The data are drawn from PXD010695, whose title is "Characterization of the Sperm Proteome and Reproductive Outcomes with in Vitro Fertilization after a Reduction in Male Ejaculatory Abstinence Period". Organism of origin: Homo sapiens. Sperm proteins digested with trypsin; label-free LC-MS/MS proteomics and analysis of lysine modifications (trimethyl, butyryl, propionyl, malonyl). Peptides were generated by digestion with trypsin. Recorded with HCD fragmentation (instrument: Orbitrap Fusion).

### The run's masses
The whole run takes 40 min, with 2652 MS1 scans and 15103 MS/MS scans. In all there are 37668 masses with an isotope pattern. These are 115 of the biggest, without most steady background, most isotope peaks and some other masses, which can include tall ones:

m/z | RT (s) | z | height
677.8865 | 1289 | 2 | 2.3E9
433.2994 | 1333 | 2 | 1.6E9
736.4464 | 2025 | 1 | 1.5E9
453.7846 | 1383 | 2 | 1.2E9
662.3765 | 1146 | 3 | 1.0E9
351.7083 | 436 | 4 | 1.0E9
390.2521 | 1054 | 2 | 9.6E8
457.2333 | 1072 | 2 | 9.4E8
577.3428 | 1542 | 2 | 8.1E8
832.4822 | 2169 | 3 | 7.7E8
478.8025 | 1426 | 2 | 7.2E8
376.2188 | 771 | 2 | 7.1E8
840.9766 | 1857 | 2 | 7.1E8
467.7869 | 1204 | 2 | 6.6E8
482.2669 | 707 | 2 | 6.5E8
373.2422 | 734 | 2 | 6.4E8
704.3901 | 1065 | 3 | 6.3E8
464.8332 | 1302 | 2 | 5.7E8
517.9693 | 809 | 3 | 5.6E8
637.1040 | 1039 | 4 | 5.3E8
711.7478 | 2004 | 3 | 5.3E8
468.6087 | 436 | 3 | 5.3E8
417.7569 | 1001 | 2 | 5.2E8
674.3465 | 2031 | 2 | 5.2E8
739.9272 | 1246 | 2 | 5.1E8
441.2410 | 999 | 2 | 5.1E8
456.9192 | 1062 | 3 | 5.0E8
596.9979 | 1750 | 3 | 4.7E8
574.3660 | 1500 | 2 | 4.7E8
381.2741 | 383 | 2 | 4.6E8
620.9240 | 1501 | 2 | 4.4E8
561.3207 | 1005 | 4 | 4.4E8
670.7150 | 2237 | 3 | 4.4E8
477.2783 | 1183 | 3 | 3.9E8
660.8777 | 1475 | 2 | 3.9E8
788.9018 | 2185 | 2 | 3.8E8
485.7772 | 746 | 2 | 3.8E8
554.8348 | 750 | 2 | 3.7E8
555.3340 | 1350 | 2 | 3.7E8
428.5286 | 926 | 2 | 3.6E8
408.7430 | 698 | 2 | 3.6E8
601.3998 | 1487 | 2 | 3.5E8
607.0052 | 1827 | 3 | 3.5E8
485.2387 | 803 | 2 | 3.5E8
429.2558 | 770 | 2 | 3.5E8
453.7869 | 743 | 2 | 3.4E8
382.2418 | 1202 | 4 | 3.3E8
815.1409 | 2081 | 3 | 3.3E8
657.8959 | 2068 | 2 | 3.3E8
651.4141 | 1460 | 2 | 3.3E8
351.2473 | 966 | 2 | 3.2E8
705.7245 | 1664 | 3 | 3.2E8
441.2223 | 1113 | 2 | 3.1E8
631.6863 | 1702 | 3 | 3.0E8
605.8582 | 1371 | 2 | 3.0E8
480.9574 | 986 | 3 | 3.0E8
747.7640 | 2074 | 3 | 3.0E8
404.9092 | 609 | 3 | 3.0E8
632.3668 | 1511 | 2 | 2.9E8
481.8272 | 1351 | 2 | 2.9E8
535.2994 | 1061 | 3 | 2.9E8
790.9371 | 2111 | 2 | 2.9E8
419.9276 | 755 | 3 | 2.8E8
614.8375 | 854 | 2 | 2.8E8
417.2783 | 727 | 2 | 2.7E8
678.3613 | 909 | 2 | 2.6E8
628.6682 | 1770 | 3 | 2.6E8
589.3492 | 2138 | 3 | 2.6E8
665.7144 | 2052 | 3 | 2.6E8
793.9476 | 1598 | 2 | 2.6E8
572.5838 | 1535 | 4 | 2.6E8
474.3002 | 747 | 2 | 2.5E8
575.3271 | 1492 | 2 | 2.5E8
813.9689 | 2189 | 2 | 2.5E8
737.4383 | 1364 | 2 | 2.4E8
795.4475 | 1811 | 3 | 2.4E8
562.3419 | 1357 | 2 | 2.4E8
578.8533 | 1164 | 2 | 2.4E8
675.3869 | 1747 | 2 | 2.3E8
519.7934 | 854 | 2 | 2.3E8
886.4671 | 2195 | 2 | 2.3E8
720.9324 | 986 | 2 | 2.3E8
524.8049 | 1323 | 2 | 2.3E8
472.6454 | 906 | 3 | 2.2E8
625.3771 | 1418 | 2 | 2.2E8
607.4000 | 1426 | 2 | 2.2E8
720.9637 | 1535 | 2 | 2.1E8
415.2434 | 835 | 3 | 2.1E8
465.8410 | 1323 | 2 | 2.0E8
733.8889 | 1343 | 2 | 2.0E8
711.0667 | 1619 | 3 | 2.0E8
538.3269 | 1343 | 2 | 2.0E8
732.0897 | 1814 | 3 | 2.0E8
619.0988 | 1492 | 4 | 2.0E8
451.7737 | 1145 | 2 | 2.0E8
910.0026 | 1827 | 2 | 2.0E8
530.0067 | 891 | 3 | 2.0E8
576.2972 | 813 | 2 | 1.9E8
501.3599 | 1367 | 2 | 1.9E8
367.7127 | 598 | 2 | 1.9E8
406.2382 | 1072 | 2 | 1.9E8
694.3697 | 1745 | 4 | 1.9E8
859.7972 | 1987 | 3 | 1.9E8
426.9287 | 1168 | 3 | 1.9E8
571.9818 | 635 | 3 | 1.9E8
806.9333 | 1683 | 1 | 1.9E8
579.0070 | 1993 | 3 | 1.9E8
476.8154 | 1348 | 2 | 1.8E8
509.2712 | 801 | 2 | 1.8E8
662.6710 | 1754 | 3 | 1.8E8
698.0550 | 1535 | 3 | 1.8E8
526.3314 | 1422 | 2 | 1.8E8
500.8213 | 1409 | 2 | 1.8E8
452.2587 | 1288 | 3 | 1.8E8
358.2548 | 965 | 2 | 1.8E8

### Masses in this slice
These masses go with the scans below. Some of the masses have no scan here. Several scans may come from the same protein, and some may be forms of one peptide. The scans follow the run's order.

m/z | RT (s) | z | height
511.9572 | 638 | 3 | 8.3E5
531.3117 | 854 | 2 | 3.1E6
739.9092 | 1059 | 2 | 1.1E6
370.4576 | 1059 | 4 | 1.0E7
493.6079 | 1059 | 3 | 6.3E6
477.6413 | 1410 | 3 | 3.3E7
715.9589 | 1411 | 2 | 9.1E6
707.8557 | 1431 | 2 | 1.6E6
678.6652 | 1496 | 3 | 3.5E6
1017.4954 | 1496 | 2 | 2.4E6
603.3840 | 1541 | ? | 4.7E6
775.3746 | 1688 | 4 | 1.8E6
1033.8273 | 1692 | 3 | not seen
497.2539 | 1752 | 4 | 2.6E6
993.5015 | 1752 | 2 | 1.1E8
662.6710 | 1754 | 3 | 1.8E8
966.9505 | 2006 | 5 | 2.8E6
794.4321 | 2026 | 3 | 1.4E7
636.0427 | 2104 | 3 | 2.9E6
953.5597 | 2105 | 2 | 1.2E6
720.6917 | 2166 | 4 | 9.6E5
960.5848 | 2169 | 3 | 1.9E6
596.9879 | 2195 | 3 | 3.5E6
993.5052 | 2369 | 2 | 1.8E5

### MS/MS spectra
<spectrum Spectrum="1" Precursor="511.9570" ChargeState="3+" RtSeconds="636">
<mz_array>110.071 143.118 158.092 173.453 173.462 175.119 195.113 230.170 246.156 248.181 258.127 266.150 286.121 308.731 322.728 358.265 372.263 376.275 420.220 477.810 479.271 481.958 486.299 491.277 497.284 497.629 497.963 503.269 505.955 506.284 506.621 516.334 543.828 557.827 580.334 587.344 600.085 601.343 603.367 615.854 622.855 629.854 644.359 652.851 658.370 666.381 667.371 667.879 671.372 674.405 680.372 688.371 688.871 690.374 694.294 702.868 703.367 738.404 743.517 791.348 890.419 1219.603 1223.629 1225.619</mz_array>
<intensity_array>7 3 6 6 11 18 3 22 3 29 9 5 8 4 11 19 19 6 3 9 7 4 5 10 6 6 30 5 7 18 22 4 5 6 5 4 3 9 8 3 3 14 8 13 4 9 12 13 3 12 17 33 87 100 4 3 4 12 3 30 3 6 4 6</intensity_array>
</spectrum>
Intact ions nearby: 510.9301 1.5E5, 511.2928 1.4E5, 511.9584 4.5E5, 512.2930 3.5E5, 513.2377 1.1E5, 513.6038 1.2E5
Peaks accounted for: y(1) +R at 175.12 | y(4) +SGT at 420.22 | y(6) +NC[+57.0215] at 694.29 | y(7) +P at 791.35 | y(8) +V at 890.42 | b(2) 2+ +[+229.1629]-GK[+229.1629] at 322.73 | b(3) +V at 743.52 | b(3) 2+ at 372.26 | b(5) 2+ +PN at 477.81 | b(6) 2+ +C[+57.0215] at 557.83 | b(7) 2+ +S at 601.34 | b(8) 2+ +G at 629.85 | b(9) 2+ +T at 680.37 | y(1)-NH3 at 158.09 | b(9)-H2O 2+ at 671.37 | precursor-H2O 3+ at 505.96 | precursor-NH3 3+ at 506.28 | intact tag at 230.17 | precursor-NH3 3+ iso1 at 506.62
Call: [+229.1629]-GK[+229.1629]VPNC[+57.0215]SGTR, probability 0.99

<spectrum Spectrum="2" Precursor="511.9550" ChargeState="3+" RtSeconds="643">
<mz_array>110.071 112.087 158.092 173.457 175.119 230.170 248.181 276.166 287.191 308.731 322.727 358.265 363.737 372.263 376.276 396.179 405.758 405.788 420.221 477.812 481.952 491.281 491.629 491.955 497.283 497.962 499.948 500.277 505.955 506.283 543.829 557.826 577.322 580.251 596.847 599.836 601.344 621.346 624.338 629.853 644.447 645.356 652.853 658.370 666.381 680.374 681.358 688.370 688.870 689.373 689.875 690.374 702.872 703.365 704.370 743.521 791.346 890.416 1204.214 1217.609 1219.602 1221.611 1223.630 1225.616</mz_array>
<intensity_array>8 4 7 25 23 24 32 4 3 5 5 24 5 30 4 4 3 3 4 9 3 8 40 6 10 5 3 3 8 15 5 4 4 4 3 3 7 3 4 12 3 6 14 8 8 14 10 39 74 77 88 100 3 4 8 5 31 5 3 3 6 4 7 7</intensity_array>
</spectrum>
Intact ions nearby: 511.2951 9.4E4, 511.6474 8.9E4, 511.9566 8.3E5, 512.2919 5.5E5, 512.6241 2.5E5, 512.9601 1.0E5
Same precursor as scan 1 and at about the same time. Recurring here: scan 1's b(6) 2+, b(7) 2+, b(8) 2+, b(9) 2+, y(1), y(4), y(7) and y(8).
Peaks accounted for: y(1) +R at 175.12 | y(2) +T at 276.17 | y(4) +SG at 420.22 | y(5) +C[+57.0215] at 580.25 | y(7) +PN at 791.35 | y(7) 2+ at 396.18 | y(8) +V at 890.42 | y(9) 2+ +K[+229.1629] at 624.34 | b(1) +[+229.1629]-G at 287.19 | b(2) +K[+229.1629] at 644.45 | b(2) 2+ at 322.73 | b(3) +V at 743.52 | b(3) 2+ at 372.26 | b(5) 2+ +PN at 477.81 | b(6) 2+ +C[+57.0215] at 557.83 | b(7) 2+ +S at 601.34 | b(8) 2+ +G at 629.85 | b(9) 2+ +T at 680.37 | y(1)-NH3 at 158.09 | b(8)-NH3 2+ at 621.35 | precursor-H2O 3+ at 505.96 | precursor-NH3 3+ at 506.28 | imm R-NH3 at 112.09 | intact tag at 230.17
Call: [+229.1629]-GK[+229.1629]VPNC[+57.0215]SGTR, probability 0.99

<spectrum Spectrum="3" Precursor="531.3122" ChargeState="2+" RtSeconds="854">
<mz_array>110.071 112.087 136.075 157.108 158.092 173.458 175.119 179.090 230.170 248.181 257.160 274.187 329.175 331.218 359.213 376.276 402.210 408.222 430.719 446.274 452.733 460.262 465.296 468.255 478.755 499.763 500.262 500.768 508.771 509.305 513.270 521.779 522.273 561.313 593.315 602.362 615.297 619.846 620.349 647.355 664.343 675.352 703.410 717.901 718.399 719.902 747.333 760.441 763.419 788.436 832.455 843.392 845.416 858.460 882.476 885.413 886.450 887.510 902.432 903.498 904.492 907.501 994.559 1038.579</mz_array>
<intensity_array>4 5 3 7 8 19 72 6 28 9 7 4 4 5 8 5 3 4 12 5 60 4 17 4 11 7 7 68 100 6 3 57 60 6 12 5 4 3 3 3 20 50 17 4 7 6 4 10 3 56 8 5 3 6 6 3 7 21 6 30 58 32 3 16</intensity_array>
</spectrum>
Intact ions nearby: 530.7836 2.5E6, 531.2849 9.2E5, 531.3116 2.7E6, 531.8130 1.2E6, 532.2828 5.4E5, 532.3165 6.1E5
Peaks accounted for: y(1) +R at 175.12 | y(2) +V at 274.19 | y(5) +TNL at 602.36 | y(6) +T at 703.41 | b(1) +[+229.1629]-E at 359.21 | b(2) +T at 460.26 | b(3) +T at 561.31 | b(4) +N at 675.35 | b(5) +L at 788.44 | b(6) +V at 887.51 | y(1)-H2O at 157.11 | y(1)-NH3 at 158.09 | y(2)-NH3 at 257.16 | a(1) at 331.22 | a(4) at 647.36 | a(5) at 760.44 | imm R-NH3 at 112.09 | intact tag at 230.17
Call: [+229.1629]-ETTNLVR, probability 0.99

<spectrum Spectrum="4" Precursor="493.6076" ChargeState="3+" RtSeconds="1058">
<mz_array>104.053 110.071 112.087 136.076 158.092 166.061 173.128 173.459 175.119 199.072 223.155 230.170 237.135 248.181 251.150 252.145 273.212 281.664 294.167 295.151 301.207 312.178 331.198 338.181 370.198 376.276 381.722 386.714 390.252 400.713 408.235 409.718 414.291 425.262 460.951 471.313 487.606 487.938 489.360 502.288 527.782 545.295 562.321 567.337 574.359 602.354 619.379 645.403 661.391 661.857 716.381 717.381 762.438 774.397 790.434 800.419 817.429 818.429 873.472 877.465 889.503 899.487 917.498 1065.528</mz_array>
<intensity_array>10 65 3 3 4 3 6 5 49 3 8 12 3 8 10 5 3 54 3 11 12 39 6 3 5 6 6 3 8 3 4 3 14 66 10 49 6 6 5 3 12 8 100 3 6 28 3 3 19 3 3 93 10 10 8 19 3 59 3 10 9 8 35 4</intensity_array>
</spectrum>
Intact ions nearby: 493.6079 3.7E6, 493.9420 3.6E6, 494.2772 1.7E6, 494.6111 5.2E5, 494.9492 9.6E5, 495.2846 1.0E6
Peaks accounted for: y(1) +R at 175.12 | y(2) +H at 312.18 | y(3) +I at 425.26 | y(4) +H at 562.32 | y(4) 2+ at 281.66 | y(5) +V at 661.39 | y(5) 2+ at 331.20 | y(6) +T at 762.44 | y(6) 2+ at 381.72 | y(7) +D at 877.47 | y(9) +GM at 1065.53 | b(1) +[+229.1629]-A at 301.21 | b(2) +L at 414.29 | b(3) +G at 471.31 | b(4) +M at 602.35 | b(5) +D at 717.38 | b(6) +T at 818.43 | b(7) +V at 917.50 | b(8) 2+ +H at 527.78 | y(1)-NH3 at 158.09 | y(2)-H2O at 294.17 | y(2)-NH3 at 295.15 | y(3)-NH3 at 408.24 | y(4)-NH3 at 545.30 | b(6)-H2O at 800.42 | b(7)-H2O at 899.49 | a(1) at 273.21 | a(4) at 574.36 | a(6) at 790.43 | a(7) at 889.50 | precursor-H2O 3+ at 487.61 | internal HI-CO at 223.16 | internal VH at 237.14 | internal HI at 251.15 | internal TVH at 338.18 | imm M at 104.05 | imm H at 110.07 | imm R-NH3 at 112.09 | intact tag at 230.17 | precursor-H2O 3+ iso1 at 487.94
Call: [+229.1629]-ALGMDTVHIHR, probability 0.99

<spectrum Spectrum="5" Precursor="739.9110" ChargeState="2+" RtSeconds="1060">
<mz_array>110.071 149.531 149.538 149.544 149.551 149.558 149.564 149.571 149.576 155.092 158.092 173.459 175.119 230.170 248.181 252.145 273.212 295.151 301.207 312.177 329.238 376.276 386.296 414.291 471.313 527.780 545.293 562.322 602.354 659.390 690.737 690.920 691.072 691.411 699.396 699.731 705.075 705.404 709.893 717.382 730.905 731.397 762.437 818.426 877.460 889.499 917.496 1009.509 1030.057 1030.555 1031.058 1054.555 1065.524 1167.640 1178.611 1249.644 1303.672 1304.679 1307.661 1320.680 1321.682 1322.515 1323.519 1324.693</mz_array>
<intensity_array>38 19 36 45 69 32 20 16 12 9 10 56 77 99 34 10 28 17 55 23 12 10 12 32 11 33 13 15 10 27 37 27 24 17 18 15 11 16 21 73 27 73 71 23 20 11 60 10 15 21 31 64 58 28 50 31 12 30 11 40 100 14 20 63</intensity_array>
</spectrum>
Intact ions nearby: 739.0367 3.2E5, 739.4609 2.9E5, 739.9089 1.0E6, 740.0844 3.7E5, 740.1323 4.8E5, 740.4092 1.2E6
Same neutral mass as scan 4, in a different charge state and at about the same time. The peaks in common include that scan's b(7), b(8) 2+, y(1), y(2), y(4), y(6), y(7) and y(9).
Peaks accounted for: y(1) +R at 175.12 | y(2) +H at 312.18 | y(4) +HI at 562.32 | y(6) +TV at 762.44 | y(7) +D at 877.46 | y(9) +GM at 1065.52 | y(10) +L at 1178.61 | b(1) +[+229.1629]-A at 301.21 | b(2) +L at 414.29 | b(3) +G at 471.31 | b(4) +M at 602.35 | b(5) +D at 717.38 | b(6) +T at 818.43 | b(7) +V at 917.50 | b(8) +H at 1054.56 | b(8) 2+ at 527.78 | b(9) +I at 1167.64 | y(1)-NH3 at 158.09 | y(2)-NH3 at 295.15 | y(4)-NH3 at 545.29 | a(1) at 273.21 | a(2) at 386.30 | a(7) at 889.50 | precursor-H2O 2+ at 730.91 | precursor-NH3 2+ at 731.40 | imm H at 110.07 | intact tag at 230.17
Call: [+229.1629]-ALGMDTVHIHR, probability 0.99

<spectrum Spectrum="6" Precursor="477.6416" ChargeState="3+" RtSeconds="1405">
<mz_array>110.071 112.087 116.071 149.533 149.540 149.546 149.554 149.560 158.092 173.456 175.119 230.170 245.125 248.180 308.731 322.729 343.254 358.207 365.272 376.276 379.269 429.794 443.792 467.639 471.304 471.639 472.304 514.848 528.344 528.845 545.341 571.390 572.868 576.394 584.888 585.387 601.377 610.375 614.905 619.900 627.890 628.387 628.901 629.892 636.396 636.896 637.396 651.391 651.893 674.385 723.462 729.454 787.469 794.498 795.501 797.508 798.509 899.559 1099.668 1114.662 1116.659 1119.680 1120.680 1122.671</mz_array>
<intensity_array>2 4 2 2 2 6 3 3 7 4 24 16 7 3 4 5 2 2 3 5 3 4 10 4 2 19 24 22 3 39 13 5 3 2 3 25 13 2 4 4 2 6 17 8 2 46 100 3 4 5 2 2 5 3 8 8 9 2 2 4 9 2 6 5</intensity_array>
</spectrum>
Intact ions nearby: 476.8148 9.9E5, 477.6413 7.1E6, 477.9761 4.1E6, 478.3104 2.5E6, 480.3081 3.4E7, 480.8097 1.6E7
Peaks accounted for: y(1) +R at 175.12 | y(5) at 545.34 | y(6) +E at 674.39 | y(7) +L at 787.47 | y(8) 2+ +K[+229.1629] at 572.87 | b(2) 2+ +[+229.1629]-GK[+229.1629] at 322.73 | b(3) 2+ +L at 379.27 | b(4) 2+ +E at 443.79 | b(5) 2+ +G at 472.30 | b(6) 2+ +L at 528.85 | b(7) 2+ +L at 585.39 | b(8) 2+ +S at 628.90 | y(1)-NH3 at 158.09 | y(2)-NH3 at 245.13 | y(3)-NH3 at 358.21 | b(8)-H2O 2+ at 619.90 | precursor-H2O 3+ at 471.64 | imm R-NH3 at 112.09 | intact tag at 230.17
Call: [+229.1629]-GK[+229.1629]LEGLLSR, probability 0.99

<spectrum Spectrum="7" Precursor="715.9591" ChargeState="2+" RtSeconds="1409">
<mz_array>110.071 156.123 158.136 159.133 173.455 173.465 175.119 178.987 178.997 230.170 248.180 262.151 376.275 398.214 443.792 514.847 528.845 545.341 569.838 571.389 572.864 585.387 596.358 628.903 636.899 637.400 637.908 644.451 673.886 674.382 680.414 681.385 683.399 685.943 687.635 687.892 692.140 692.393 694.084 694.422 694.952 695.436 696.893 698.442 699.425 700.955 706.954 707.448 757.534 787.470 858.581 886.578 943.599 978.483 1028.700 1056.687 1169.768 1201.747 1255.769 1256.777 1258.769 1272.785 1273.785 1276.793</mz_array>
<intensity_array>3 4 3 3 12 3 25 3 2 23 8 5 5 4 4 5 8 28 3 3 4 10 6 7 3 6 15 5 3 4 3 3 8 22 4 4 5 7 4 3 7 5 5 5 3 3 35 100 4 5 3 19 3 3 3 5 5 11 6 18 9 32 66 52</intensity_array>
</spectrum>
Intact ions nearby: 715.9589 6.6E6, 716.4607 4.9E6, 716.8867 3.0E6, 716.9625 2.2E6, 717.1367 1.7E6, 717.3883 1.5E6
Same neutral mass as scan 6, at another charge and at about the same time. The peaks in common include that scan's b(6) 2+, b(7) 2+, b(8) 2+, y(1), y(5), y(6), y(7) and y(8) 2+.
Peaks accounted for: y(1) +R at 175.12 | y(2) +S at 262.15 | y(5) +GLL at 545.34 | y(6) +E at 674.38 | y(7) +L at 787.47 | y(8) 2+ +K[+229.1629] at 572.86 | b(2) +[+229.1629]-GK[+229.1629] at 644.45 | b(3) +L at 757.53 | b(4) +E at 886.58 | b(4) 2+ at 443.79 | b(5) +G at 943.60 | b(6) +L at 1056.69 | b(6) 2+ at 528.85 | b(7) +L at 1169.77 | b(7) 2+ at 585.39 | b(8) 2+ +S at 628.90 | a(4) at 858.58 | precursor-H2O 2+ at 706.95 | precursor-NH3 2+ at 707.45 | intact tag at 230.17
Call: [+229.1629]-GK[+229.1629]LEGLLSR, probability 0.99

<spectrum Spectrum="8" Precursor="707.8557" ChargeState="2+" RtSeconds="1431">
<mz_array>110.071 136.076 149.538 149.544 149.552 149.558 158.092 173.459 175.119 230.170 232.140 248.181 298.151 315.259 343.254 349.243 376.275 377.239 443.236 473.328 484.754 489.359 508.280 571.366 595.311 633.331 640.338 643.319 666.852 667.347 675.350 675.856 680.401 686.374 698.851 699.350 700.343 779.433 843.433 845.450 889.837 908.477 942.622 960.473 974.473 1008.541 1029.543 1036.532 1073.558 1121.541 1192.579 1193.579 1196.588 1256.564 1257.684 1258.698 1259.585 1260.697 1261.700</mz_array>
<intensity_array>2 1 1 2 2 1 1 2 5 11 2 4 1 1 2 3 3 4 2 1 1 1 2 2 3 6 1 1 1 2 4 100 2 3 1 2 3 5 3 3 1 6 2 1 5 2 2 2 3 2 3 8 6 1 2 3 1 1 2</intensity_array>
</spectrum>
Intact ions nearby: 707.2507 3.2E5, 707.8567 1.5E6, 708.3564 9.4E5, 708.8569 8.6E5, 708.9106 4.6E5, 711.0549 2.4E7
Peaks accounted for: y(1) +R at 175.12 | y(2) +G at 232.14 | b(1) +[+229.1629]-F at 377.24 | b(2) +M at 508.28 | b(3) +S at 595.31 | b(5) +IA at 779.43 | b(6) +E at 908.48 | b(7) +Q at 1036.53 | y(1)-NH3 at 158.09 | y(4)-CH4SO at 443.24 | y(6)-CH4SO at 643.32 | y(8)-CH4SO at 843.43 | y(9)-CH4SO at 974.47 | a(1) at 349.24 | a(7) at 1008.54 | precursor-CH4SO 2+ at 675.86 | precursor-H2O 2+ at 698.85 | intact tag at 230.17
Call: [+229.1629]-FMSIAEQM[+15.9949]GR, probability 0.90

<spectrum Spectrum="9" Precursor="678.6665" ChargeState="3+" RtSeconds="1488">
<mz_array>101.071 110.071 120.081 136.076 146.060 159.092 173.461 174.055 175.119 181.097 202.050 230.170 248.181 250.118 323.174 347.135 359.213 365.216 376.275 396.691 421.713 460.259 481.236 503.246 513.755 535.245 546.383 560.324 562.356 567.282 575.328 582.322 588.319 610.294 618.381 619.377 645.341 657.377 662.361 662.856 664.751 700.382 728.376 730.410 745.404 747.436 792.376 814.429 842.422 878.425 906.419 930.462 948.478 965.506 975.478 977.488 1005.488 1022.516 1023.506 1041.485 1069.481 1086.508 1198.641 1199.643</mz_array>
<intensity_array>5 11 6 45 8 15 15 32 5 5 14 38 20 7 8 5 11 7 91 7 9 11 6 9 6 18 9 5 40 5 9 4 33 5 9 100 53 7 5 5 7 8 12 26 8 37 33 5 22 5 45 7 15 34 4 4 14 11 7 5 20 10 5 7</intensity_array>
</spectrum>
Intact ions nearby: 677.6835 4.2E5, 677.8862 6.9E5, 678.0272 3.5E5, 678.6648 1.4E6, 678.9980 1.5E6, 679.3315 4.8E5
Peaks accounted for: y(1) +K[+229.1629] at 376.28 | y(2) +W at 562.36 | y(3) +G at 619.38 | y(4) +Q at 747.44 | y(5) +W[+31.9898] at 965.51 | b(1) +[+229.1629]-E at 359.21 | b(2) +T at 460.26 | b(3) +Q at 588.32 | b(4) +G at 645.34 | b(5) +M[+15.9949] at 792.38 | b(6) +N at 906.42 | b(7) +Y at 1069.48 | y(4)-NH3 at 730.41 | y(5)-NH3 at 948.48 | b(5)-CH4SO at 728.38 | b(6)-CH4SO at 842.42 | b(7)-CH4SO at 1005.49 | a(3) at 560.32 | a(6) at 878.43 | a(7) at 1041.49 | internal W[+31.9898]Q at 347.14 | imm Q at 101.07 | imm Y at 136.08 | imm W at 159.09 | intact tag at 230.17
Call: [+229.1629]-ETQGM[+15.9949]NYW[+31.9898]QGWK[+229.1629], probability 0.90

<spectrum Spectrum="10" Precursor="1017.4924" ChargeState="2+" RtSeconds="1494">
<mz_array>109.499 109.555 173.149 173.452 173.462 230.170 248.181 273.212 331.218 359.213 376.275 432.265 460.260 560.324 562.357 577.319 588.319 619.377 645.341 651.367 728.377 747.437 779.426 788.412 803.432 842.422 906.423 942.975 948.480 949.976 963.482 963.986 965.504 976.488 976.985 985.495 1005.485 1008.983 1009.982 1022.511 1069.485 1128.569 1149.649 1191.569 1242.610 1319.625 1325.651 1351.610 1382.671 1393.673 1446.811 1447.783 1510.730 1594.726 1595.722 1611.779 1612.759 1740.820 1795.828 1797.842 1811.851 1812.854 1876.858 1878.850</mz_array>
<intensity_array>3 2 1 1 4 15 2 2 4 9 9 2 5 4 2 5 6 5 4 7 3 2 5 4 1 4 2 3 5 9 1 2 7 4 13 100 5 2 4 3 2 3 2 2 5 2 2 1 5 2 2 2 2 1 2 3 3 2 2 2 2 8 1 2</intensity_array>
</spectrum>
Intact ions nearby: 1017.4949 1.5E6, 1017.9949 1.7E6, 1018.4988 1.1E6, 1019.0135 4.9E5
The same neutral mass as scan 9, in a different charge state and at about the same time. Recurring here: that scan's b(4), b(6), b(7), y(1), y(2), y(3), y(4) and y(5).
Peaks accounted for: y(1) +K[+229.1629] at 376.28 | y(2) +W at 562.36 | y(3) +G at 619.38 | y(4) +Q at 747.44 | y(5) +W[+31.9898] at 965.50 | y(6) +Y at 1128.57 | y(7) +N at 1242.61 | b(1) +[+229.1629]-E at 359.21 | b(2) +T at 460.26 | b(3) +Q at 588.32 | b(4) +G at 645.34 | b(6) +M[+15.9949]N at 906.42 | b(7) +Y at 1069.49 | y(5)-NH3 at 948.48 | y(8)-CH4SO at 1325.65 | y(9)-CH4SO at 1382.67 | y(10)-CH4SO at 1510.73 | y(11)-CH4SO at 1611.78 | b(5)-CH4SO at 728.38 | b(6)-CH4SO at 842.42 | b(7)-CH4SO at 1005.49 | b(9)-CH4SO at 1351.61 | a(1) at 331.22 | a(2) at 432.27 | a(3) at 560.32 | precursor-CH4SO 2+ at 985.50 | precursor-NH3 2+ at 1008.98 | intact tag at 230.17
Call: [+229.1629]-ETQGM[+15.9949]NYW[+31.9898]QGWK[+229.1629], probability 0.70 / [+229.1629]-ETQGM[+15.9949]NYWQGW[+31.9898]K[+229.1629], probability 0.10

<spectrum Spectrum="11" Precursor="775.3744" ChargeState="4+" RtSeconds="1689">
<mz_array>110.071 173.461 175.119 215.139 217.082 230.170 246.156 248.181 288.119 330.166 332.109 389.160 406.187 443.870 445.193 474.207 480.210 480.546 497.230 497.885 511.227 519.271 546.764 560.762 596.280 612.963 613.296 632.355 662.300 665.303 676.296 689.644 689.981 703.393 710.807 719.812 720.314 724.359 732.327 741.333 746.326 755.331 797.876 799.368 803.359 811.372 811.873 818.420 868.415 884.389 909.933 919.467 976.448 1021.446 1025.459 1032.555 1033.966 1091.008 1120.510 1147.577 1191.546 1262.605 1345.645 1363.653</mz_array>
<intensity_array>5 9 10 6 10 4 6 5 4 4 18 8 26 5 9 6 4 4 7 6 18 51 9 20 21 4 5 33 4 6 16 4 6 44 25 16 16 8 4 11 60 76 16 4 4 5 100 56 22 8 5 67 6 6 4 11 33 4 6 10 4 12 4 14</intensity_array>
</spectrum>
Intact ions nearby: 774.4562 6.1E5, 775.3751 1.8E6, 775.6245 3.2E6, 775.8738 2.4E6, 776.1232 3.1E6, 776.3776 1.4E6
Peaks accounted for: y(1) +R at 175.12 | y(2) +A at 246.16 | y(3) +C[+57.0215] at 406.19 | y(4) +I at 519.27 | y(5) +I at 632.36 | y(6) +A at 703.39 | y(7) +D at 818.42 | y(8) +T at 919.47 | y(9) +L at 1032.56 | y(10) +D at 1147.58 | y(11) +D at 1262.61 | y(12) +T at 1363.65 | b(4) at 724.36 | b(5) +C[+57.0215] at 884.39 | b(6) +H at 1021.45 | b(6) 2+ at 511.23 | b(7) +V at 1120.51 | b(7) 2+ at 560.76 | b(8) +A at 1191.55 | b(8) 2+ at 596.28 | b(9) 2+ +C[+57.0215] at 676.30 | b(10) 2+ +S at 719.81 | b(10) 3+ at 480.21 | b(11) 2+ +A at 755.33 | b(12) 2+ +L at 811.87 | b(13) 2+ +I at 868.42 | b(14) 3+ +T at 612.96 | b(15) 2+ +D at 976.45 | b(16) 2+ +D at 1033.97 | b(16) 3+ at 689.64 | b(19) 3+ +LTD at 799.37 | y(3)-NH3 at 389.16 | y(12)-H2O at 1345.65 | b(10)-H2O 2+ at 710.81 | b(11)-H2O 2+ at 746.33 | b(12)-NH3 2+ at 803.36 | b(14)-H2O 2+ at 909.93 | b(16)-NH3 2+ at 1025.46 | internal IT at 215.14 | internal TD at 217.08 | internal TDA at 288.12 | internal ITD at 330.17 | internal TDD at 332.11 | internal ITDD at 445.19 | imm H at 110.07 | intact tag at 230.17 | b(10) 3+ iso1 at 480.55 | b(14) 3+ iso1 at 613.30 | b(16) 3+ iso1 at 689.98 | b(10) 2+ iso1 at 720.31
Call: [+229.1629]-ENNHC[+57.0215]HVAC[+57.0215]SALITDDLTDAIIC[+57.0215]AR, probability 0.99

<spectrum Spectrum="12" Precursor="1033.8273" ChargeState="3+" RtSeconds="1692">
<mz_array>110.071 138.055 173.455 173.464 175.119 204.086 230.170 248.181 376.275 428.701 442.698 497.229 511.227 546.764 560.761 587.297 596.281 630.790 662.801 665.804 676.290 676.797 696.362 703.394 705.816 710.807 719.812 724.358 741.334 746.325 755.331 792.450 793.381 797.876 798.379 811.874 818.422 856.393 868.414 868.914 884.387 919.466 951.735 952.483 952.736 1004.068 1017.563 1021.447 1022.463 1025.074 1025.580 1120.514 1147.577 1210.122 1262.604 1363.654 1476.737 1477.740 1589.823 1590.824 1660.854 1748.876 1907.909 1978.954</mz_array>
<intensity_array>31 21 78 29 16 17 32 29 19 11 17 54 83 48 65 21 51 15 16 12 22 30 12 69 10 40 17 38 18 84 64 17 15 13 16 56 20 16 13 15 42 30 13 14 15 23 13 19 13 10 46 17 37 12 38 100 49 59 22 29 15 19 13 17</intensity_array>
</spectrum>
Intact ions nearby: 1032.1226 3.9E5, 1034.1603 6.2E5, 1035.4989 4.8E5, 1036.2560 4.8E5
Peaks accounted for: y(1) +R at 175.12 | y(6) at 703.39 | y(7) +D at 818.42 | y(8) +T at 919.47 | y(10) +DL at 1147.58 | y(11) +D at 1262.60 | y(12) +T at 1363.65 | y(13) +I at 1476.74 | y(14) +L at 1589.82 | y(15) +A at 1660.85 | y(17) +C[+57.0215]S at 1907.91 | y(18) +A at 1978.95 | b(3) +[+229.1629]-ENN at 587.30 | b(4) +H at 724.36 | b(5) +C[+57.0215] at 884.39 | b(5) 2+ at 442.70 | b(6) +H at 1021.45 | b(6) 2+ at 511.23 | b(7) +V at 1120.51 | b(7) 2+ at 560.76 | b(8) 2+ +A at 596.28 | b(9) 2+ +C[+57.0215] at 676.29 | b(10) 2+ +S at 719.81 | b(11) 2+ +A at 755.33 | b(12) 2+ +L at 811.87 | b(13) 2+ +I at 868.41 | b(10)-H2O 2+ at 710.81 | b(11)-H2O 2+ at 746.33 | a(4) at 696.36 | a(5) at 856.39 | imm H at 110.07 | intact tag at 230.17 | b(9) 2+ iso1 at 676.80 | b(13) 2+ iso1 at 868.91 | y(13) iso1 at 1477.74 | y(14) iso1 at 1590.82
Call: [+229.1629]-ENNHC[+57.0215]HVAC[+57.0215]SALITDDLTDAIIC[+57.0215]AR selected as M+1, probability 0.99

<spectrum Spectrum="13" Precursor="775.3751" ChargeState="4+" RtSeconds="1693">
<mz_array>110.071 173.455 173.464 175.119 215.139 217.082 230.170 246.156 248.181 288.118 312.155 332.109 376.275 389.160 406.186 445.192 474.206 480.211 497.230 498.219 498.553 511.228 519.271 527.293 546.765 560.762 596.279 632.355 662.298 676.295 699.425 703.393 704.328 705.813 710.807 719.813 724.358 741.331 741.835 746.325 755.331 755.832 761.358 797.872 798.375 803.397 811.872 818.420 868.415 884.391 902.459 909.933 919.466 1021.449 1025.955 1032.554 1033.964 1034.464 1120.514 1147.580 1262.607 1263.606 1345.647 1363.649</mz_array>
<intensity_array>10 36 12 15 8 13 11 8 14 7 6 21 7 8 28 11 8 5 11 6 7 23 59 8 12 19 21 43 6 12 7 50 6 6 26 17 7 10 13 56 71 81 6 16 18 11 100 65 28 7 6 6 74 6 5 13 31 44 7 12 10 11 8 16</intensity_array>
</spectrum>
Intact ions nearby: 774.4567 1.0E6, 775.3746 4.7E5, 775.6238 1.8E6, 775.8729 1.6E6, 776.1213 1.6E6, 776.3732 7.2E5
The same precursor as scan 11 and at about the same time. Shared peaks include scan 11's y(5), y(6), y(7), y(8), y(9), y(10), y(11) and y(12).
Peaks accounted for: y(1) +R at 175.12 | y(2) +A at 246.16 | y(3) +C[+57.0215] at 406.19 | y(4) +I at 519.27 | y(5) +I at 632.36 | y(6) +A at 703.39 | y(7) +D at 818.42 | y(8) +T at 919.47 | y(9) +L at 1032.55 | y(10) +D at 1147.58 | y(11) +D at 1262.61 | y(12) +T at 1363.65 | b(4) at 724.36 | b(5) +C[+57.0215] at 884.39 | b(6) +H at 1021.45 | b(6) 2+ at 511.23 | b(7) +V at 1120.51 | b(7) 2+ at 560.76 | b(8) 2+ +A at 596.28 | b(9) 2+ +C[+57.0215] at 676.30 | b(10) 2+ +S at 719.81 | b(10) 3+ at 480.21 | b(11) 2+ +A at 755.33 | b(12) 2+ +L at 811.87 | b(13) 2+ +I at 868.42 | b(16) 2+ +TDD at 1033.96 | y(3)-NH3 at 389.16 | y(12)-H2O at 1345.65 | b(10)-H2O 2+ at 710.81 | b(11)-H2O 2+ at 746.33 | b(14)-H2O 2+ at 909.93 | internal IT at 215.14 | internal TD at 217.08 | internal TDA at 288.12 | internal TDD at 332.11 | internal ITDD at 445.19 | imm H at 110.07 | intact tag at 230.17 | b(11) 2+ iso1 at 755.83 | b(16) 2+ iso1 at 1034.46 | y(11) iso1 at 1263.61
Call: [+229.1629]-ENNHC[+57.0215]HVAC[+57.0215]SALITDDLTDAIIC[+57.0215]AR, probability 0.99

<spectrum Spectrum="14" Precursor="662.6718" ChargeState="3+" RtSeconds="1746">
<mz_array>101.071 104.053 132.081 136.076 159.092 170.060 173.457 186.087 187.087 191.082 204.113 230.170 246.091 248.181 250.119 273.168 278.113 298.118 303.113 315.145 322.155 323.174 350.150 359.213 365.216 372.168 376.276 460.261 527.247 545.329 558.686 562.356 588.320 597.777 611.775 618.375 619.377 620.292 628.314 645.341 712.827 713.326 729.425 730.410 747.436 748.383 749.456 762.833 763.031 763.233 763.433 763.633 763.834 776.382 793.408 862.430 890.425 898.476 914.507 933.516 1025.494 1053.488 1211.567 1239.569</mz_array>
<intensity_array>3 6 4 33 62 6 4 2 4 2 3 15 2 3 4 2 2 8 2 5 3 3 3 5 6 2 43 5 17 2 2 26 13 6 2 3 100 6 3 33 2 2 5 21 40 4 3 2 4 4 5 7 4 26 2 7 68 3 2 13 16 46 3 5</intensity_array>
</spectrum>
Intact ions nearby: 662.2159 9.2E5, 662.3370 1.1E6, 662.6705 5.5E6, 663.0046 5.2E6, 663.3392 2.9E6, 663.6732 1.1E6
Compared with scan 9, this peptide measures about 47.98 Da lighter. Recurring here: that scan's b(1), b(2), b(3), b(4), y(1), y(2), y(3) and y(4).
Peaks accounted for: y(1) +K[+229.1629] at 376.28 | y(2) +W at 562.36 | y(3) +G at 619.38 | y(4) +Q at 747.44 | y(5) +W at 933.52 | b(1) +[+229.1629]-E at 359.21 | b(2) +T at 460.26 | b(3) +Q at 588.32 | b(4) +G at 645.34 | b(5) +M at 776.38 | b(6) +N at 890.43 | b(7) +Y at 1053.49 | b(8) +W at 1239.57 | y(2)-NH3 at 545.33 | y(2)-NH3 2+ at 273.17 | y(4)-H2O at 729.43 | y(4)-NH3 at 730.41 | b(4)-NH3 at 628.31 | a(5) at 748.38 | a(6) at 862.43 | a(7) at 1025.49 | a(8) at 1211.57 | internal QG at 186.09 | internal MN at 246.09 | internal NY-CO at 250.12 | internal NY at 278.11 | internal GMN at 303.11 | internal WQ at 315.15 | internal YW-CO at 322.16 | internal YW at 350.15 | internal WQG at 372.17 | imm Q at 101.07 | imm M at 104.05 | imm Y at 136.08 | imm W at 159.09 | intact tag at 230.17
Call: [+229.1629]-ETQGMNYWQGWK[+229.1629], probability 0.99

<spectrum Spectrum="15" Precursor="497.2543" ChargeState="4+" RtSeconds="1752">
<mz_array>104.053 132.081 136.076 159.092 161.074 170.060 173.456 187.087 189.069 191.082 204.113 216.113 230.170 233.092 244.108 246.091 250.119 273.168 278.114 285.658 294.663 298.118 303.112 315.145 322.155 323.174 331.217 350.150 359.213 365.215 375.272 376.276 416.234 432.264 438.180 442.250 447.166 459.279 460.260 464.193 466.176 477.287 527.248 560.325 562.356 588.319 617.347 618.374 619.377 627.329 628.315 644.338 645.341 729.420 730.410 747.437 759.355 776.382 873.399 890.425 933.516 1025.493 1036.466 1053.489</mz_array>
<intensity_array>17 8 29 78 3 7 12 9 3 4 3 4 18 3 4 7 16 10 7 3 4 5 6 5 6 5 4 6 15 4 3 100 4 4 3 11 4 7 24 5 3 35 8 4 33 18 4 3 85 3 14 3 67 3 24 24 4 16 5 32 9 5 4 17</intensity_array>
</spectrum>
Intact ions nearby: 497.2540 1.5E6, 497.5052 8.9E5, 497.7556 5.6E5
Same neutral mass as scan 14, in a different charge state and at about the same time. The peaks in common include scan 14's b(5), b(6), b(7), y(1), y(2), y(3), y(4) and y(5).
Peaks accounted for: y(1) +K[+229.1629] at 376.28 | y(2) +W at 562.36 | y(3) +G at 619.38 | y(4) +Q at 747.44 | y(5) +W at 933.52 | b(1) +[+229.1629]-E at 359.21 | b(2) +T at 460.26 | b(3) +Q at 588.32 | b(4) +G at 645.34 | b(5) +M at 776.38 | b(6) +N at 890.43 | b(7) +Y at 1053.49 | y(2)-NH3 2+ at 273.17 | y(4)-NH3 at 730.41 | b(2)-H2O at 442.25 | b(4)-H2O at 627.33 | b(4)-NH3 at 628.32 | b(5)-NH3 at 759.36 | b(6)-NH3 at 873.40 | b(7)-NH3 at 1036.47 | a(1) at 331.22 | a(2) at 432.26 | a(3) at 560.33 | a(4) at 617.35 | a(7) at 1025.49 | internal GM-CO at 161.07 | internal GM at 189.07 | internal GW-CO at 216.11 | internal GW at 244.11 | internal MN at 246.09 | internal NY-CO at 250.12 | internal NY at 278.11 | internal GMN at 303.11 | internal WQ at 315.15 | internal YW-CO at 322.16 | internal YW at 350.15 | internal NYW at 464.19 | internal GMNY at 466.18 | imm M at 104.05 | imm Y at 136.08 | imm W at 159.09 | intact tag at 230.17
Call: [+229.1629]-ETQGMNYWQGWK[+229.1629], probability 0.99

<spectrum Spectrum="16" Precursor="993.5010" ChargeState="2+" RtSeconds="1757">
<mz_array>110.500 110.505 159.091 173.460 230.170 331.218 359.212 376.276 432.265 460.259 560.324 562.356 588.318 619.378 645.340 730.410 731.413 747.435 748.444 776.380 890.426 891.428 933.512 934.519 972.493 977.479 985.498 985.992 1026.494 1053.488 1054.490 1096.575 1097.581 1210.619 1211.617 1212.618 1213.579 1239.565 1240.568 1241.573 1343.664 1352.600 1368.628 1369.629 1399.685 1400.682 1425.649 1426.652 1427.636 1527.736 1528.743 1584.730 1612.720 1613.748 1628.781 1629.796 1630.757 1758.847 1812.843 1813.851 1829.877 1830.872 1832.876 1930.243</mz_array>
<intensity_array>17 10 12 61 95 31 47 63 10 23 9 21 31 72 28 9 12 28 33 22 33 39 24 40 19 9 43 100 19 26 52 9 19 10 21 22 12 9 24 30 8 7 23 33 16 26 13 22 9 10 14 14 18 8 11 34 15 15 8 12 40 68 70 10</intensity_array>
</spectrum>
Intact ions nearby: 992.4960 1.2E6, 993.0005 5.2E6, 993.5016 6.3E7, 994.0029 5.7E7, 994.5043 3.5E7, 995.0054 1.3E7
Same neutral mass as scan 15, in a different charge state and at about the same time. Recurring here: that scan's b(5), b(6), b(7), y(1), y(2), y(3), y(4) and y(5).
Peaks accounted for: y(1) +K[+229.1629] at 376.28 | y(2) +W at 562.36 | y(3) +G at 619.38 | y(4) +Q at 747.44 | y(5) +W at 933.51 | y(6) +Y at 1096.58 | y(7) +N at 1210.62 | b(1) +[+229.1629]-E at 359.21 | b(2) +T at 460.26 | b(3) +Q at 588.32 | b(4) +G at 645.34 | b(5) +M at 776.38 | b(6) +N at 890.43 | b(7) +Y at 1053.49 | b(8) +W at 1239.57 | y(4)-NH3 at 730.41 | a(1) at 331.22 | a(2) at 432.27 | a(3) at 560.32 | imm W at 159.09 | intact tag at 230.17
Call: [+229.1629]-ETQGMNYWQGWK[+229.1629], probability 0.99

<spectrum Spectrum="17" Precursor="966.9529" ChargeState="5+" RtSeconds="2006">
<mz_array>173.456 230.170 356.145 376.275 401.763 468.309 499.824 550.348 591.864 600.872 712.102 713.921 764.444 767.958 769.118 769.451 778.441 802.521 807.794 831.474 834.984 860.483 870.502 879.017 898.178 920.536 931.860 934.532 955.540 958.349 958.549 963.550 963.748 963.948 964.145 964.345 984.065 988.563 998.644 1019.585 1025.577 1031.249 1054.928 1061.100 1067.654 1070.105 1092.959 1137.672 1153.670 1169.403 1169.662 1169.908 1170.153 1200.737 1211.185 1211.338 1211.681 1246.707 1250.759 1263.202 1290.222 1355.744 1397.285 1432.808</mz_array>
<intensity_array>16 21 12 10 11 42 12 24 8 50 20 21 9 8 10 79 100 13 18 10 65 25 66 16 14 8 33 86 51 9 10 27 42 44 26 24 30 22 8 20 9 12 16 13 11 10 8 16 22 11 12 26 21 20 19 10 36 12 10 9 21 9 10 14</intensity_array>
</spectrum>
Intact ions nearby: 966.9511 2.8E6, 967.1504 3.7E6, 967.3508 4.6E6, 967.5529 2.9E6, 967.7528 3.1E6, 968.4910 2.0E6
Peaks accounted for: y(1) +K[+229.1629] at 376.28 | y(4) 2+ +AMK[+229.1629] at 468.31 | y(6) +SD at 1137.67 | y(7) +I at 1250.76 | y(10) 2+ +GNI at 767.96 | y(13) 2+ +K[+229.1629]EI at 1067.65 | y(13) 3+ at 712.10 | y(15) 2+ +GD at 1153.67 | y(15) 3+ at 769.45 | y(16) 2+ +N[+0.9840] at 1211.19 | y(16) 3+ at 807.79 | y(17) 2+ +A at 1246.71 | y(17) 3+ at 831.47 | y(18) 2+ +S at 1290.22 | y(18) 3+ at 860.48 | y(19) 3+ +I at 898.18 | y(20) 2+ +T at 1397.29 | y(20) 3+ at 931.86 | y(21) 2+ +A at 1432.81 | y(21) 3+ at 955.54 | y(22) 3+ +V at 988.56 | y(23) 3+ +Q at 1031.25 | y(24) 3+ +A at 1054.93 | b(3) +[+229.1629]-QSK[+229.1629] at 802.52 | b(3) 2+ at 401.76 | b(5) +PV at 998.64 | b(5) 2+ at 499.82 | b(6) 2+ +T at 550.35 | b(7) +T at 1200.74 | b(7) 2+ at 600.87 | b(9) 2+ +PE at 713.92 | b(10) 2+ +E at 778.44 | b(11) 2+ +I at 834.98 | b(12) 2+ +A at 870.50 | b(13) 2+ +Q at 934.53 | b(14) 2+ +V at 984.07 | b(15) 2+ +A at 1019.59 | b(16) 2+ +T at 1070.11 | b(20) 2+ at 1263.20 | b(7)-H2O 2+ at 591.86 | b(16)-H2O 2+ at 1061.10 | precursor-NH3 5+ at 963.55 | internal PEE at 356.15 | intact tag at 230.17 | precursor-NH3 5+ iso1 at 963.75 | precursor-NH3 5+ iso2 at 963.95 | precursor-NH3 5+ iso3 at 964.15 | y(16) 2+ iso1 at 1211.68
Call: [+229.1629]-QSK[+229.1629]PVTTPEEIAQVATISAN[+0.9840]GDK[+229.1629]EIGNIISDAMK[+229.1629]K[+229.1629], probability 0.90 / [+229.1629]-SQK[+229.1629]PVTTPEEIAQVATISAN[+0.9840]GDK[+229.1629]EIGNIISDAMK[+229.1629]K[+229.1629], probability 0.10

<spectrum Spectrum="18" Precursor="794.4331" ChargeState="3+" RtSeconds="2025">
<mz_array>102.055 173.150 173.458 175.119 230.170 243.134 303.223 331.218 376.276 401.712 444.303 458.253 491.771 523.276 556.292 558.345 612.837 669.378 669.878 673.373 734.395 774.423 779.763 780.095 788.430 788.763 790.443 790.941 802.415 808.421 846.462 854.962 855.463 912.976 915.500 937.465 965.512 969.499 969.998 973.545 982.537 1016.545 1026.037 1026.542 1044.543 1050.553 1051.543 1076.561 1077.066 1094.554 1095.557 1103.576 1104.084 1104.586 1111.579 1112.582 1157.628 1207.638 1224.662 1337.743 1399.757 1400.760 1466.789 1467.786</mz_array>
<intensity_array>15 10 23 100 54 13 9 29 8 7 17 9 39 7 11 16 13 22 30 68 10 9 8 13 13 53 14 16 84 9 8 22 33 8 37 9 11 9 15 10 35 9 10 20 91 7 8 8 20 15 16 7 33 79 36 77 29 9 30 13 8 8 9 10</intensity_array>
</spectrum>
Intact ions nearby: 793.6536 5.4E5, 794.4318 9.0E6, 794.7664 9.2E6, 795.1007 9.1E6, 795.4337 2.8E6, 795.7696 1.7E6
Peaks accounted for: y(1) +R at 175.12 | y(6) at 982.54 | y(6) 2+ at 491.77 | y(7) +E at 1111.58 | y(7) 2+ at 556.29 | y(8) +I at 1224.66 | y(8) 2+ at 612.84 | y(9) +I at 1337.74 | y(9) 2+ at 669.38 | y(10) +E at 1466.79 | y(11) 2+ +L at 790.44 | y(12) 2+ +E at 854.96 | y(14) 2+ +ND at 969.50 | y(15) 2+ +L at 1026.04 | b(1) +[+229.1629]-T at 331.22 | b(2) +L at 444.30 | b(3) +N at 558.35 | b(4) +D at 673.37 | b(5) +E at 802.42 | b(6) +L at 915.50 | b(7) +E at 1044.54 | b(8) +I at 1157.63 | b(10) +IE at 1399.76 | b(15) 2+ at 1104.08 | y(6)-NH3 at 965.51 | y(7)-NH3 at 1094.55 | y(8)-NH3 at 1207.64 | b(7)-H2O at 1026.54 | a(1) at 303.22 | a(5) at 774.42 | a(7) at 1016.55 | precursor-H2O 3+ at 788.43 | precursor-NH3 3+ at 788.76 | internal EL at 243.13 | imm E at 102.06 | intact tag at 230.17 | y(9) 2+ iso1 at 669.88 | y(11) 2+ iso1 at 790.94 | y(12) 2+ iso1 at 855.46 | y(14) 2+ iso1 at 970.00 | y(7)-NH3 iso1 at 1095.56 | b(15) 2+ iso1 at 1104.59 | b(10) iso1 at 1400.76 | y(10) iso1 at 1467.79
Call: [+229.1629]-TLNDELEIIEGMK[+229.1629]FDR, probability 0.99

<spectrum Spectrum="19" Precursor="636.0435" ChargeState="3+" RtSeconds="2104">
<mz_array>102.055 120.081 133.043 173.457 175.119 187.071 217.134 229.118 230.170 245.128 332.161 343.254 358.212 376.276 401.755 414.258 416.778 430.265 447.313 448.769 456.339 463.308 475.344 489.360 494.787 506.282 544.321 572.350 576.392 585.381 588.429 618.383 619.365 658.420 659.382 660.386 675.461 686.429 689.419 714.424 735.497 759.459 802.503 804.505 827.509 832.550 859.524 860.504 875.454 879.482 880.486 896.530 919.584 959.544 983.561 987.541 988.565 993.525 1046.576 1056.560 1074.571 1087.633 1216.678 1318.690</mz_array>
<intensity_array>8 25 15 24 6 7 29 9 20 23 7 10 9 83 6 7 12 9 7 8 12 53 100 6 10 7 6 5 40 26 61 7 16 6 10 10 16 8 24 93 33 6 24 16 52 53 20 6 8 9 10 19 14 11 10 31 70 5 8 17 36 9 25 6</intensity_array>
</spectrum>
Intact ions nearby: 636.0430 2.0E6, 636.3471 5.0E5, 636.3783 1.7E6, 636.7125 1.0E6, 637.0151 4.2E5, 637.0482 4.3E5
Peaks accounted for: y(1) +K[+229.1629] at 376.28 | y(2) +V at 475.34 | y(3) +I at 588.43 | y(4) +F at 735.50 | y(5) +P at 832.55 | y(5) 2+ at 416.78 | y(6) +S at 919.58 | b(1) +[+229.1629]-I at 343.25 | b(2) +L at 456.34 | b(3) +E at 585.38 | b(4) +E at 714.42 | b(5) +L at 827.51 | b(6) +C[+57.0215] at 987.54 | b(7) +S at 1074.57 | b(9) +PF at 1318.69 | b(7)-H2O at 1056.56 | a(4) at 686.43 | a(6) at 959.54 | a(7) at 1046.58 | internal PF-CO at 217.13 | internal PF at 245.13 | internal SPF at 332.16 | internal PFI at 358.21 | imm E at 102.06 | imm F at 120.08 | imm C(cam) at 133.04 | intact tag at 230.17
Call: [+229.1629]-ILEELC[+57.0215]SPFIVK[+229.1629], probability 0.99

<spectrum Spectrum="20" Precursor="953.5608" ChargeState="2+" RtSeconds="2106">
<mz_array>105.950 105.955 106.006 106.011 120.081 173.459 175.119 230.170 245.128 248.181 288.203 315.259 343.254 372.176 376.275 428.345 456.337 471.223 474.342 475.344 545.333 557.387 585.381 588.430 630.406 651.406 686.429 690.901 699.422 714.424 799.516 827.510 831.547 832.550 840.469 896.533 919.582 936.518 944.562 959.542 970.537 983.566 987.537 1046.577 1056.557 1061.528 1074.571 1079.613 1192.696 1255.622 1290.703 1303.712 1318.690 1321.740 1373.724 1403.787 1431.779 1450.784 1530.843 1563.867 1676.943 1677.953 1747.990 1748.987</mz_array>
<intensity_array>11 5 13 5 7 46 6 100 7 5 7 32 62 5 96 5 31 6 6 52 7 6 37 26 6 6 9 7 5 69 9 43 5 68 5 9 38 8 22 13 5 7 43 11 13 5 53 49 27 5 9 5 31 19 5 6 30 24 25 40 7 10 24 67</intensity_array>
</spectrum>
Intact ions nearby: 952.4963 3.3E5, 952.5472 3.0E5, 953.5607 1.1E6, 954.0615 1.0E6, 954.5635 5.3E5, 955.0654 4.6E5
The same neutral mass as scan 19, at another charge and at about the same time. The peaks in common include that scan's b(6), b(7), b(9), y(1), y(2), y(3), y(5) and y(6).
Peaks accounted for: y(1) +K[+229.1629] at 376.28 | y(2) +V at 475.34 | y(3) +I at 588.43 | y(5) +PF at 832.55 | y(6) +S at 919.58 | y(7) +C[+57.0215] at 1079.61 | y(8) +L at 1192.70 | y(9) +E at 1321.74 | y(10) +E at 1450.78 | y(11) +L at 1563.87 | b(1) +[+229.1629]-I at 343.25 | b(2) +L at 456.34 | b(3) +E at 585.38 | b(4) +E at 714.42 | b(5) +L at 827.51 | b(6) +C[+57.0215] at 987.54 | b(7) +S at 1074.57 | b(9) +PF at 1318.69 | b(10) +I at 1431.78 | b(11) +V at 1530.84 | b(7)-H2O at 1056.56 | a(1) at 315.26 | a(2) at 428.35 | a(3) at 557.39 | a(4) at 686.43 | a(5) at 799.52 | a(6) at 959.54 | a(7) at 1046.58 | a(9) at 1290.70 | a(10) at 1403.79 | precursor-H2O 2+ at 944.56 | internal PF at 245.13 | internal LEE at 372.18 | imm F at 120.08 | intact tag at 230.17
Call: [+229.1629]-ILEELC[+57.0215]SPFIVK[+229.1629], probability 0.99

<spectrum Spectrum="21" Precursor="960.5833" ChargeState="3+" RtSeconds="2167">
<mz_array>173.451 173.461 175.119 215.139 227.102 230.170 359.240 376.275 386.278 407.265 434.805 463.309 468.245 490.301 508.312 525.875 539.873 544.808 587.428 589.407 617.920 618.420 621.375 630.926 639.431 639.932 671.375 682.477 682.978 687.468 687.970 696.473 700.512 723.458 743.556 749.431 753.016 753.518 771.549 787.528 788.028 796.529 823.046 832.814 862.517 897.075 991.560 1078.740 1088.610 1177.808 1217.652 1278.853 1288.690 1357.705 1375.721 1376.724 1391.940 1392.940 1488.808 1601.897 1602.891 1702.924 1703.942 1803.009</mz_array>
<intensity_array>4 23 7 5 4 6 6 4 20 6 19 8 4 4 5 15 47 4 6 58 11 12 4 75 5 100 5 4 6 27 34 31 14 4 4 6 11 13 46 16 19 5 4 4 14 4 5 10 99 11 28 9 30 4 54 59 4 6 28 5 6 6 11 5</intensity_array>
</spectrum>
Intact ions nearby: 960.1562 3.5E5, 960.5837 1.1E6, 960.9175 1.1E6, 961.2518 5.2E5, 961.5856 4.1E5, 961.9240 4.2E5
Peaks accounted for: y(1) +R at 175.12 | y(3) +AL at 359.24 | y(5) +YV at 621.38 | y(6) +Q at 749.43 | y(7) +L at 862.52 | y(8) +E at 991.56 | y(9) +P at 1088.61 | y(9) 2+ at 544.81 | y(10) +E at 1217.65 | y(11) +A at 1288.69 | y(12) +S at 1375.72 | y(13) +L at 1488.81 | y(14) +L at 1601.90 | y(15) +T at 1702.92 | b(1) +[+229.1629]-K[+229.1629] at 587.43 | b(2) +L at 700.51 | b(3) +A at 771.55 | b(3) 2+ at 386.28 | b(4) 2+ +P at 434.81 | b(6) +PL at 1078.74 | b(6) 2+ at 539.87 | b(7) +V at 1177.81 | b(7) 2+ at 589.41 | b(8) +T at 1278.85 | b(8) 2+ at 639.93 | b(9) +L at 1391.94 | b(9) 2+ at 696.47 | b(10) 2+ +L at 753.02 | b(11) 2+ +S at 796.53 | y(12)-H2O at 1357.71 | b(8)-H2O 2+ at 630.93 | b(9)-H2O 2+ at 687.47 | b(11)-H2O 2+ at 787.53 | b(12)-H2O 2+ at 823.05 | a(3) at 743.56 | internal TL at 215.14 | internal EP at 227.10 | internal PPLV at 407.27 | internal PELQ at 468.25 | internal PPLVT at 508.31 | intact tag at 230.17 | b(9)-H2O 2+ iso1 at 687.97 | b(10) 2+ iso1 at 753.52 | b(11)-H2O 2+ iso1 at 788.03 | y(12) iso1 at 1376.72 | b(9) iso1 at 1392.94 | y(14) iso1 at 1602.89 | y(15) iso1 at 1703.94
Call: [+229.1629]-K[+229.1629]LAPPLVTLLSAEPELQYVALR, probability 0.99

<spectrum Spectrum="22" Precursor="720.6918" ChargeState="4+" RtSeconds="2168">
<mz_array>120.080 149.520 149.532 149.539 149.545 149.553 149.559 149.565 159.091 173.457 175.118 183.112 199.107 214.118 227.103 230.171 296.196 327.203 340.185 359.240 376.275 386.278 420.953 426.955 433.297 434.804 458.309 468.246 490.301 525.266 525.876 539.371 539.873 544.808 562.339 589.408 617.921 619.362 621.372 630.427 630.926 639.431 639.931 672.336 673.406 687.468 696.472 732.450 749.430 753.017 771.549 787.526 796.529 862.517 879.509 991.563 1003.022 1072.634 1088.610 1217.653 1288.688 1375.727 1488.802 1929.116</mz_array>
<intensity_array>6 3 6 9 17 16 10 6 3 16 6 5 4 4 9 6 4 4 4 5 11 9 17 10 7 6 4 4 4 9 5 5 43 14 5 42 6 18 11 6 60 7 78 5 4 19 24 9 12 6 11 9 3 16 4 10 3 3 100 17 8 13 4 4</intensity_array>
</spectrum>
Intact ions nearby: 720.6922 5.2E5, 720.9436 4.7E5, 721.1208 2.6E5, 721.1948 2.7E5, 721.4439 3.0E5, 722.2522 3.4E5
The same neutral mass as scan 21, in a different charge state and at about the same time. Shared peaks include scan 21's y(7), y(8), y(9), y(9) 2+, y(10), y(11), y(12) and y(13).
Peaks accounted for: y(1) +R at 175.12 | y(3) +AL at 359.24 | y(4) +V at 458.31 | y(5) +Y at 621.37 | y(6) +Q at 749.43 | y(7) +L at 862.52 | y(8) +E at 991.56 | y(9) +P at 1088.61 | y(9) 2+ at 544.81 | y(10) +E at 1217.65 | y(11) +A at 1288.69 | y(12) +S at 1375.73 | y(13) +L at 1488.80 | b(3) +[+229.1629]-K[+229.1629]LA at 771.55 | b(3) 2+ at 386.28 | b(4) 2+ +P at 434.80 | b(6) 2+ +PL at 539.87 | b(7) 2+ +V at 589.41 | b(8) 2+ +T at 639.93 | b(9) 2+ +L at 696.47 | b(10) 2+ +L at 753.02 | b(11) 2+ +S at 796.53 | b(8)-H2O 2+ at 630.93 | b(9)-H2O 2+ at 687.47 | b(11)-H2O 2+ at 787.53 | internal EP-CO at 199.11 | internal EP at 227.10 | internal PEL at 340.19 | internal PELQ at 468.25 | intact tag at 230.17
Call: [+229.1629]-K[+229.1629]LAPPLVTLLSAEPELQYVALR, probability 0.99

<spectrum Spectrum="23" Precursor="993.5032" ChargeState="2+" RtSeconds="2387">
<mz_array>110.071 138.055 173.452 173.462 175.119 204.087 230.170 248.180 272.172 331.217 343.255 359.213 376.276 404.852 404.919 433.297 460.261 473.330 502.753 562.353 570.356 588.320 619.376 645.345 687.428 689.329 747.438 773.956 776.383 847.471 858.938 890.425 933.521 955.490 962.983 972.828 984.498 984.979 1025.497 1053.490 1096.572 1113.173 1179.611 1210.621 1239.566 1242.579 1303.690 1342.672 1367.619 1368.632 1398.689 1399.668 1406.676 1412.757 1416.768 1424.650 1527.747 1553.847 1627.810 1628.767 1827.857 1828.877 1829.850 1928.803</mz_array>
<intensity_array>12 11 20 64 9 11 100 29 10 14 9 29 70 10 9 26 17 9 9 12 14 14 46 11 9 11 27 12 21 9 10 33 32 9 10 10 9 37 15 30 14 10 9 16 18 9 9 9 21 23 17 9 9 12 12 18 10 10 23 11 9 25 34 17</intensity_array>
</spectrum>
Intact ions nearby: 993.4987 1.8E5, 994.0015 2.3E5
Same neutral mass as scan 14, in a different charge state, but 11 min later. The peaks in common include scan 14's b(6), b(7), b(8), y(1), y(2), y(3), y(4) and y(5).
Peaks accounted for: y(1) +K[+229.1629] at 376.28 | y(2) +W at 562.35 | y(3) +G at 619.38 | y(4) +Q at 747.44 | y(5) +W at 933.52 | y(6) +Y at 1096.57 | y(7) +N at 1210.62 | y(9) +GM at 1398.69 | b(1) +[+229.1629]-E at 359.21 | b(2) +T at 460.26 | b(3) +Q at 588.32 | b(4) +G at 645.35 | b(5) +M at 776.38 | b(6) +N at 890.43 | b(7) +Y at 1053.49 | b(8) +W at 1239.57 | b(9) +Q at 1367.62 | b(10) +G at 1424.65 | a(1) at 331.22 | a(7) at 1025.50 | precursor-H2O 2+ at 984.50 | precursor-NH3 2+ at 984.98 | intact tag at 230.17 | b(9) iso1 at 1368.63
Call: [+229.1629]-ETQGMNYWQGWK[+229.1629], probability 0.99

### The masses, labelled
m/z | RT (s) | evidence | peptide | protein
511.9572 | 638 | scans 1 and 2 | [+229.1629]-GK[+229.1629]VPNC[+57.0215]SGTR | OPLAH
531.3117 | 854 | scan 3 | [+229.1629]-ETTNLVR | WDTC1
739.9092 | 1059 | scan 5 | [+229.1629]-ALGMDTVHIHR | OPLAH
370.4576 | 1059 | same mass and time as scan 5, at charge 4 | [+229.1629]-ALGMDTVHIHR | OPLAH
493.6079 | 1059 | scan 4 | [+229.1629]-ALGMDTVHIHR | OPLAH
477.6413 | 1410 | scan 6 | [+229.1629]-GK[+229.1629]LEGLLSR | OPLAH
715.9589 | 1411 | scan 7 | [+229.1629]-GK[+229.1629]LEGLLSR | OPLAH
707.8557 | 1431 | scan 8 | [+229.1629]-FMSIAEQM[+15.9949]GR | OPLAH
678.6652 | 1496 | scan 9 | [+229.1629]-ETQGM[+15.9949]NYW[+31.9898]QGWK[+229.1629] | LYZL1 (or a close relative)
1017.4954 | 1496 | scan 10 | [+229.1629]-ETQGM[+15.9949]NYW[+31.9898]QGWK[+229.1629] (site uncertain) | LYZL1 (or a close relative)
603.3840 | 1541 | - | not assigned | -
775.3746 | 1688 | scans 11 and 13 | [+229.1629]-ENNHC[+57.0215]HVAC[+57.0215]SALITDDLTDAIIC[+57.0215]AR | LYZL1
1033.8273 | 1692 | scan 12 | [+229.1629]-ENNHC[+57.0215]HVAC[+57.0215]SALITDDLTDAIIC[+57.0215]AR selected as M+1 | LYZL1
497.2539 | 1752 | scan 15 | [+229.1629]-ETQGMNYWQGWK[+229.1629] | LYZL1 (or a close relative)
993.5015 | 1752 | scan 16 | [+229.1629]-ETQGMNYWQGWK[+229.1629] | LYZL1 (or a close relative)
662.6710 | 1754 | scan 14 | [+229.1629]-ETQGMNYWQGWK[+229.1629] | LYZL1 (or a close relative)
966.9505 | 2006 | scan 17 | [+229.1629]-QSK[+229.1629]PVTTPEEIAQVATISAN[+0.9840]GDK[+229.1629]EIGNIISDAMK[+229.1629]K[+229.1629] | HSPD1
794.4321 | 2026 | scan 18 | [+229.1629]-TLNDELEIIEGMK[+229.1629]FDR | HSPD1
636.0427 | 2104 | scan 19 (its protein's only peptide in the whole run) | [+229.1629]-ILEELC[+57.0215]SPFIVK[+229.1629] | PRKG2 (rests on one peptide)
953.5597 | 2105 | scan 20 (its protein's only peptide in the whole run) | [+229.1629]-ILEELC[+57.0215]SPFIVK[+229.1629] | PRKG2 (rests on one peptide)
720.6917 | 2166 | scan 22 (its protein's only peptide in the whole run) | [+229.1629]-K[+229.1629]LAPPLVTLLSAEPELQYVALR | AP1B1 (rests on one peptide)
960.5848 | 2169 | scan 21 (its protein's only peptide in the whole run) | [+229.1629]-K[+229.1629]LAPPLVTLLSAEPELQYVALR | AP1B1 (rests on one peptide)
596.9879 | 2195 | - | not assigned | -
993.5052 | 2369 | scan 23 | [+229.1629]-ETQGMNYWQGWK[+229.1629] | LYZL1 (or a close relative)

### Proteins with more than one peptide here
- Scans 1, 2, 4, 5, 6, 7 and 8: 4 peptides of 5-oxoprolinase (OPLAH, O14841). These scans cover residues 174-182, 502-512, 745-754 and 905-914 of its 1288 residues.
- Scans 9, 10, 11, 12, 13, 14, 15, 16 and 23: 2 peptides of Lysozyme-like protein 1 (LYZL1, Q6UWQ5). These scans cover residues 90-114 and 119-130 of its 148 residues. 1 of the peptides could also come from a close relative.
- Scans 17 and 18: 2 peptides of 60 kDa heat shock protein, mitochondrial (HSPD1, P10809). These scans cover residues 158-192 and 206-221 of its 573 residues.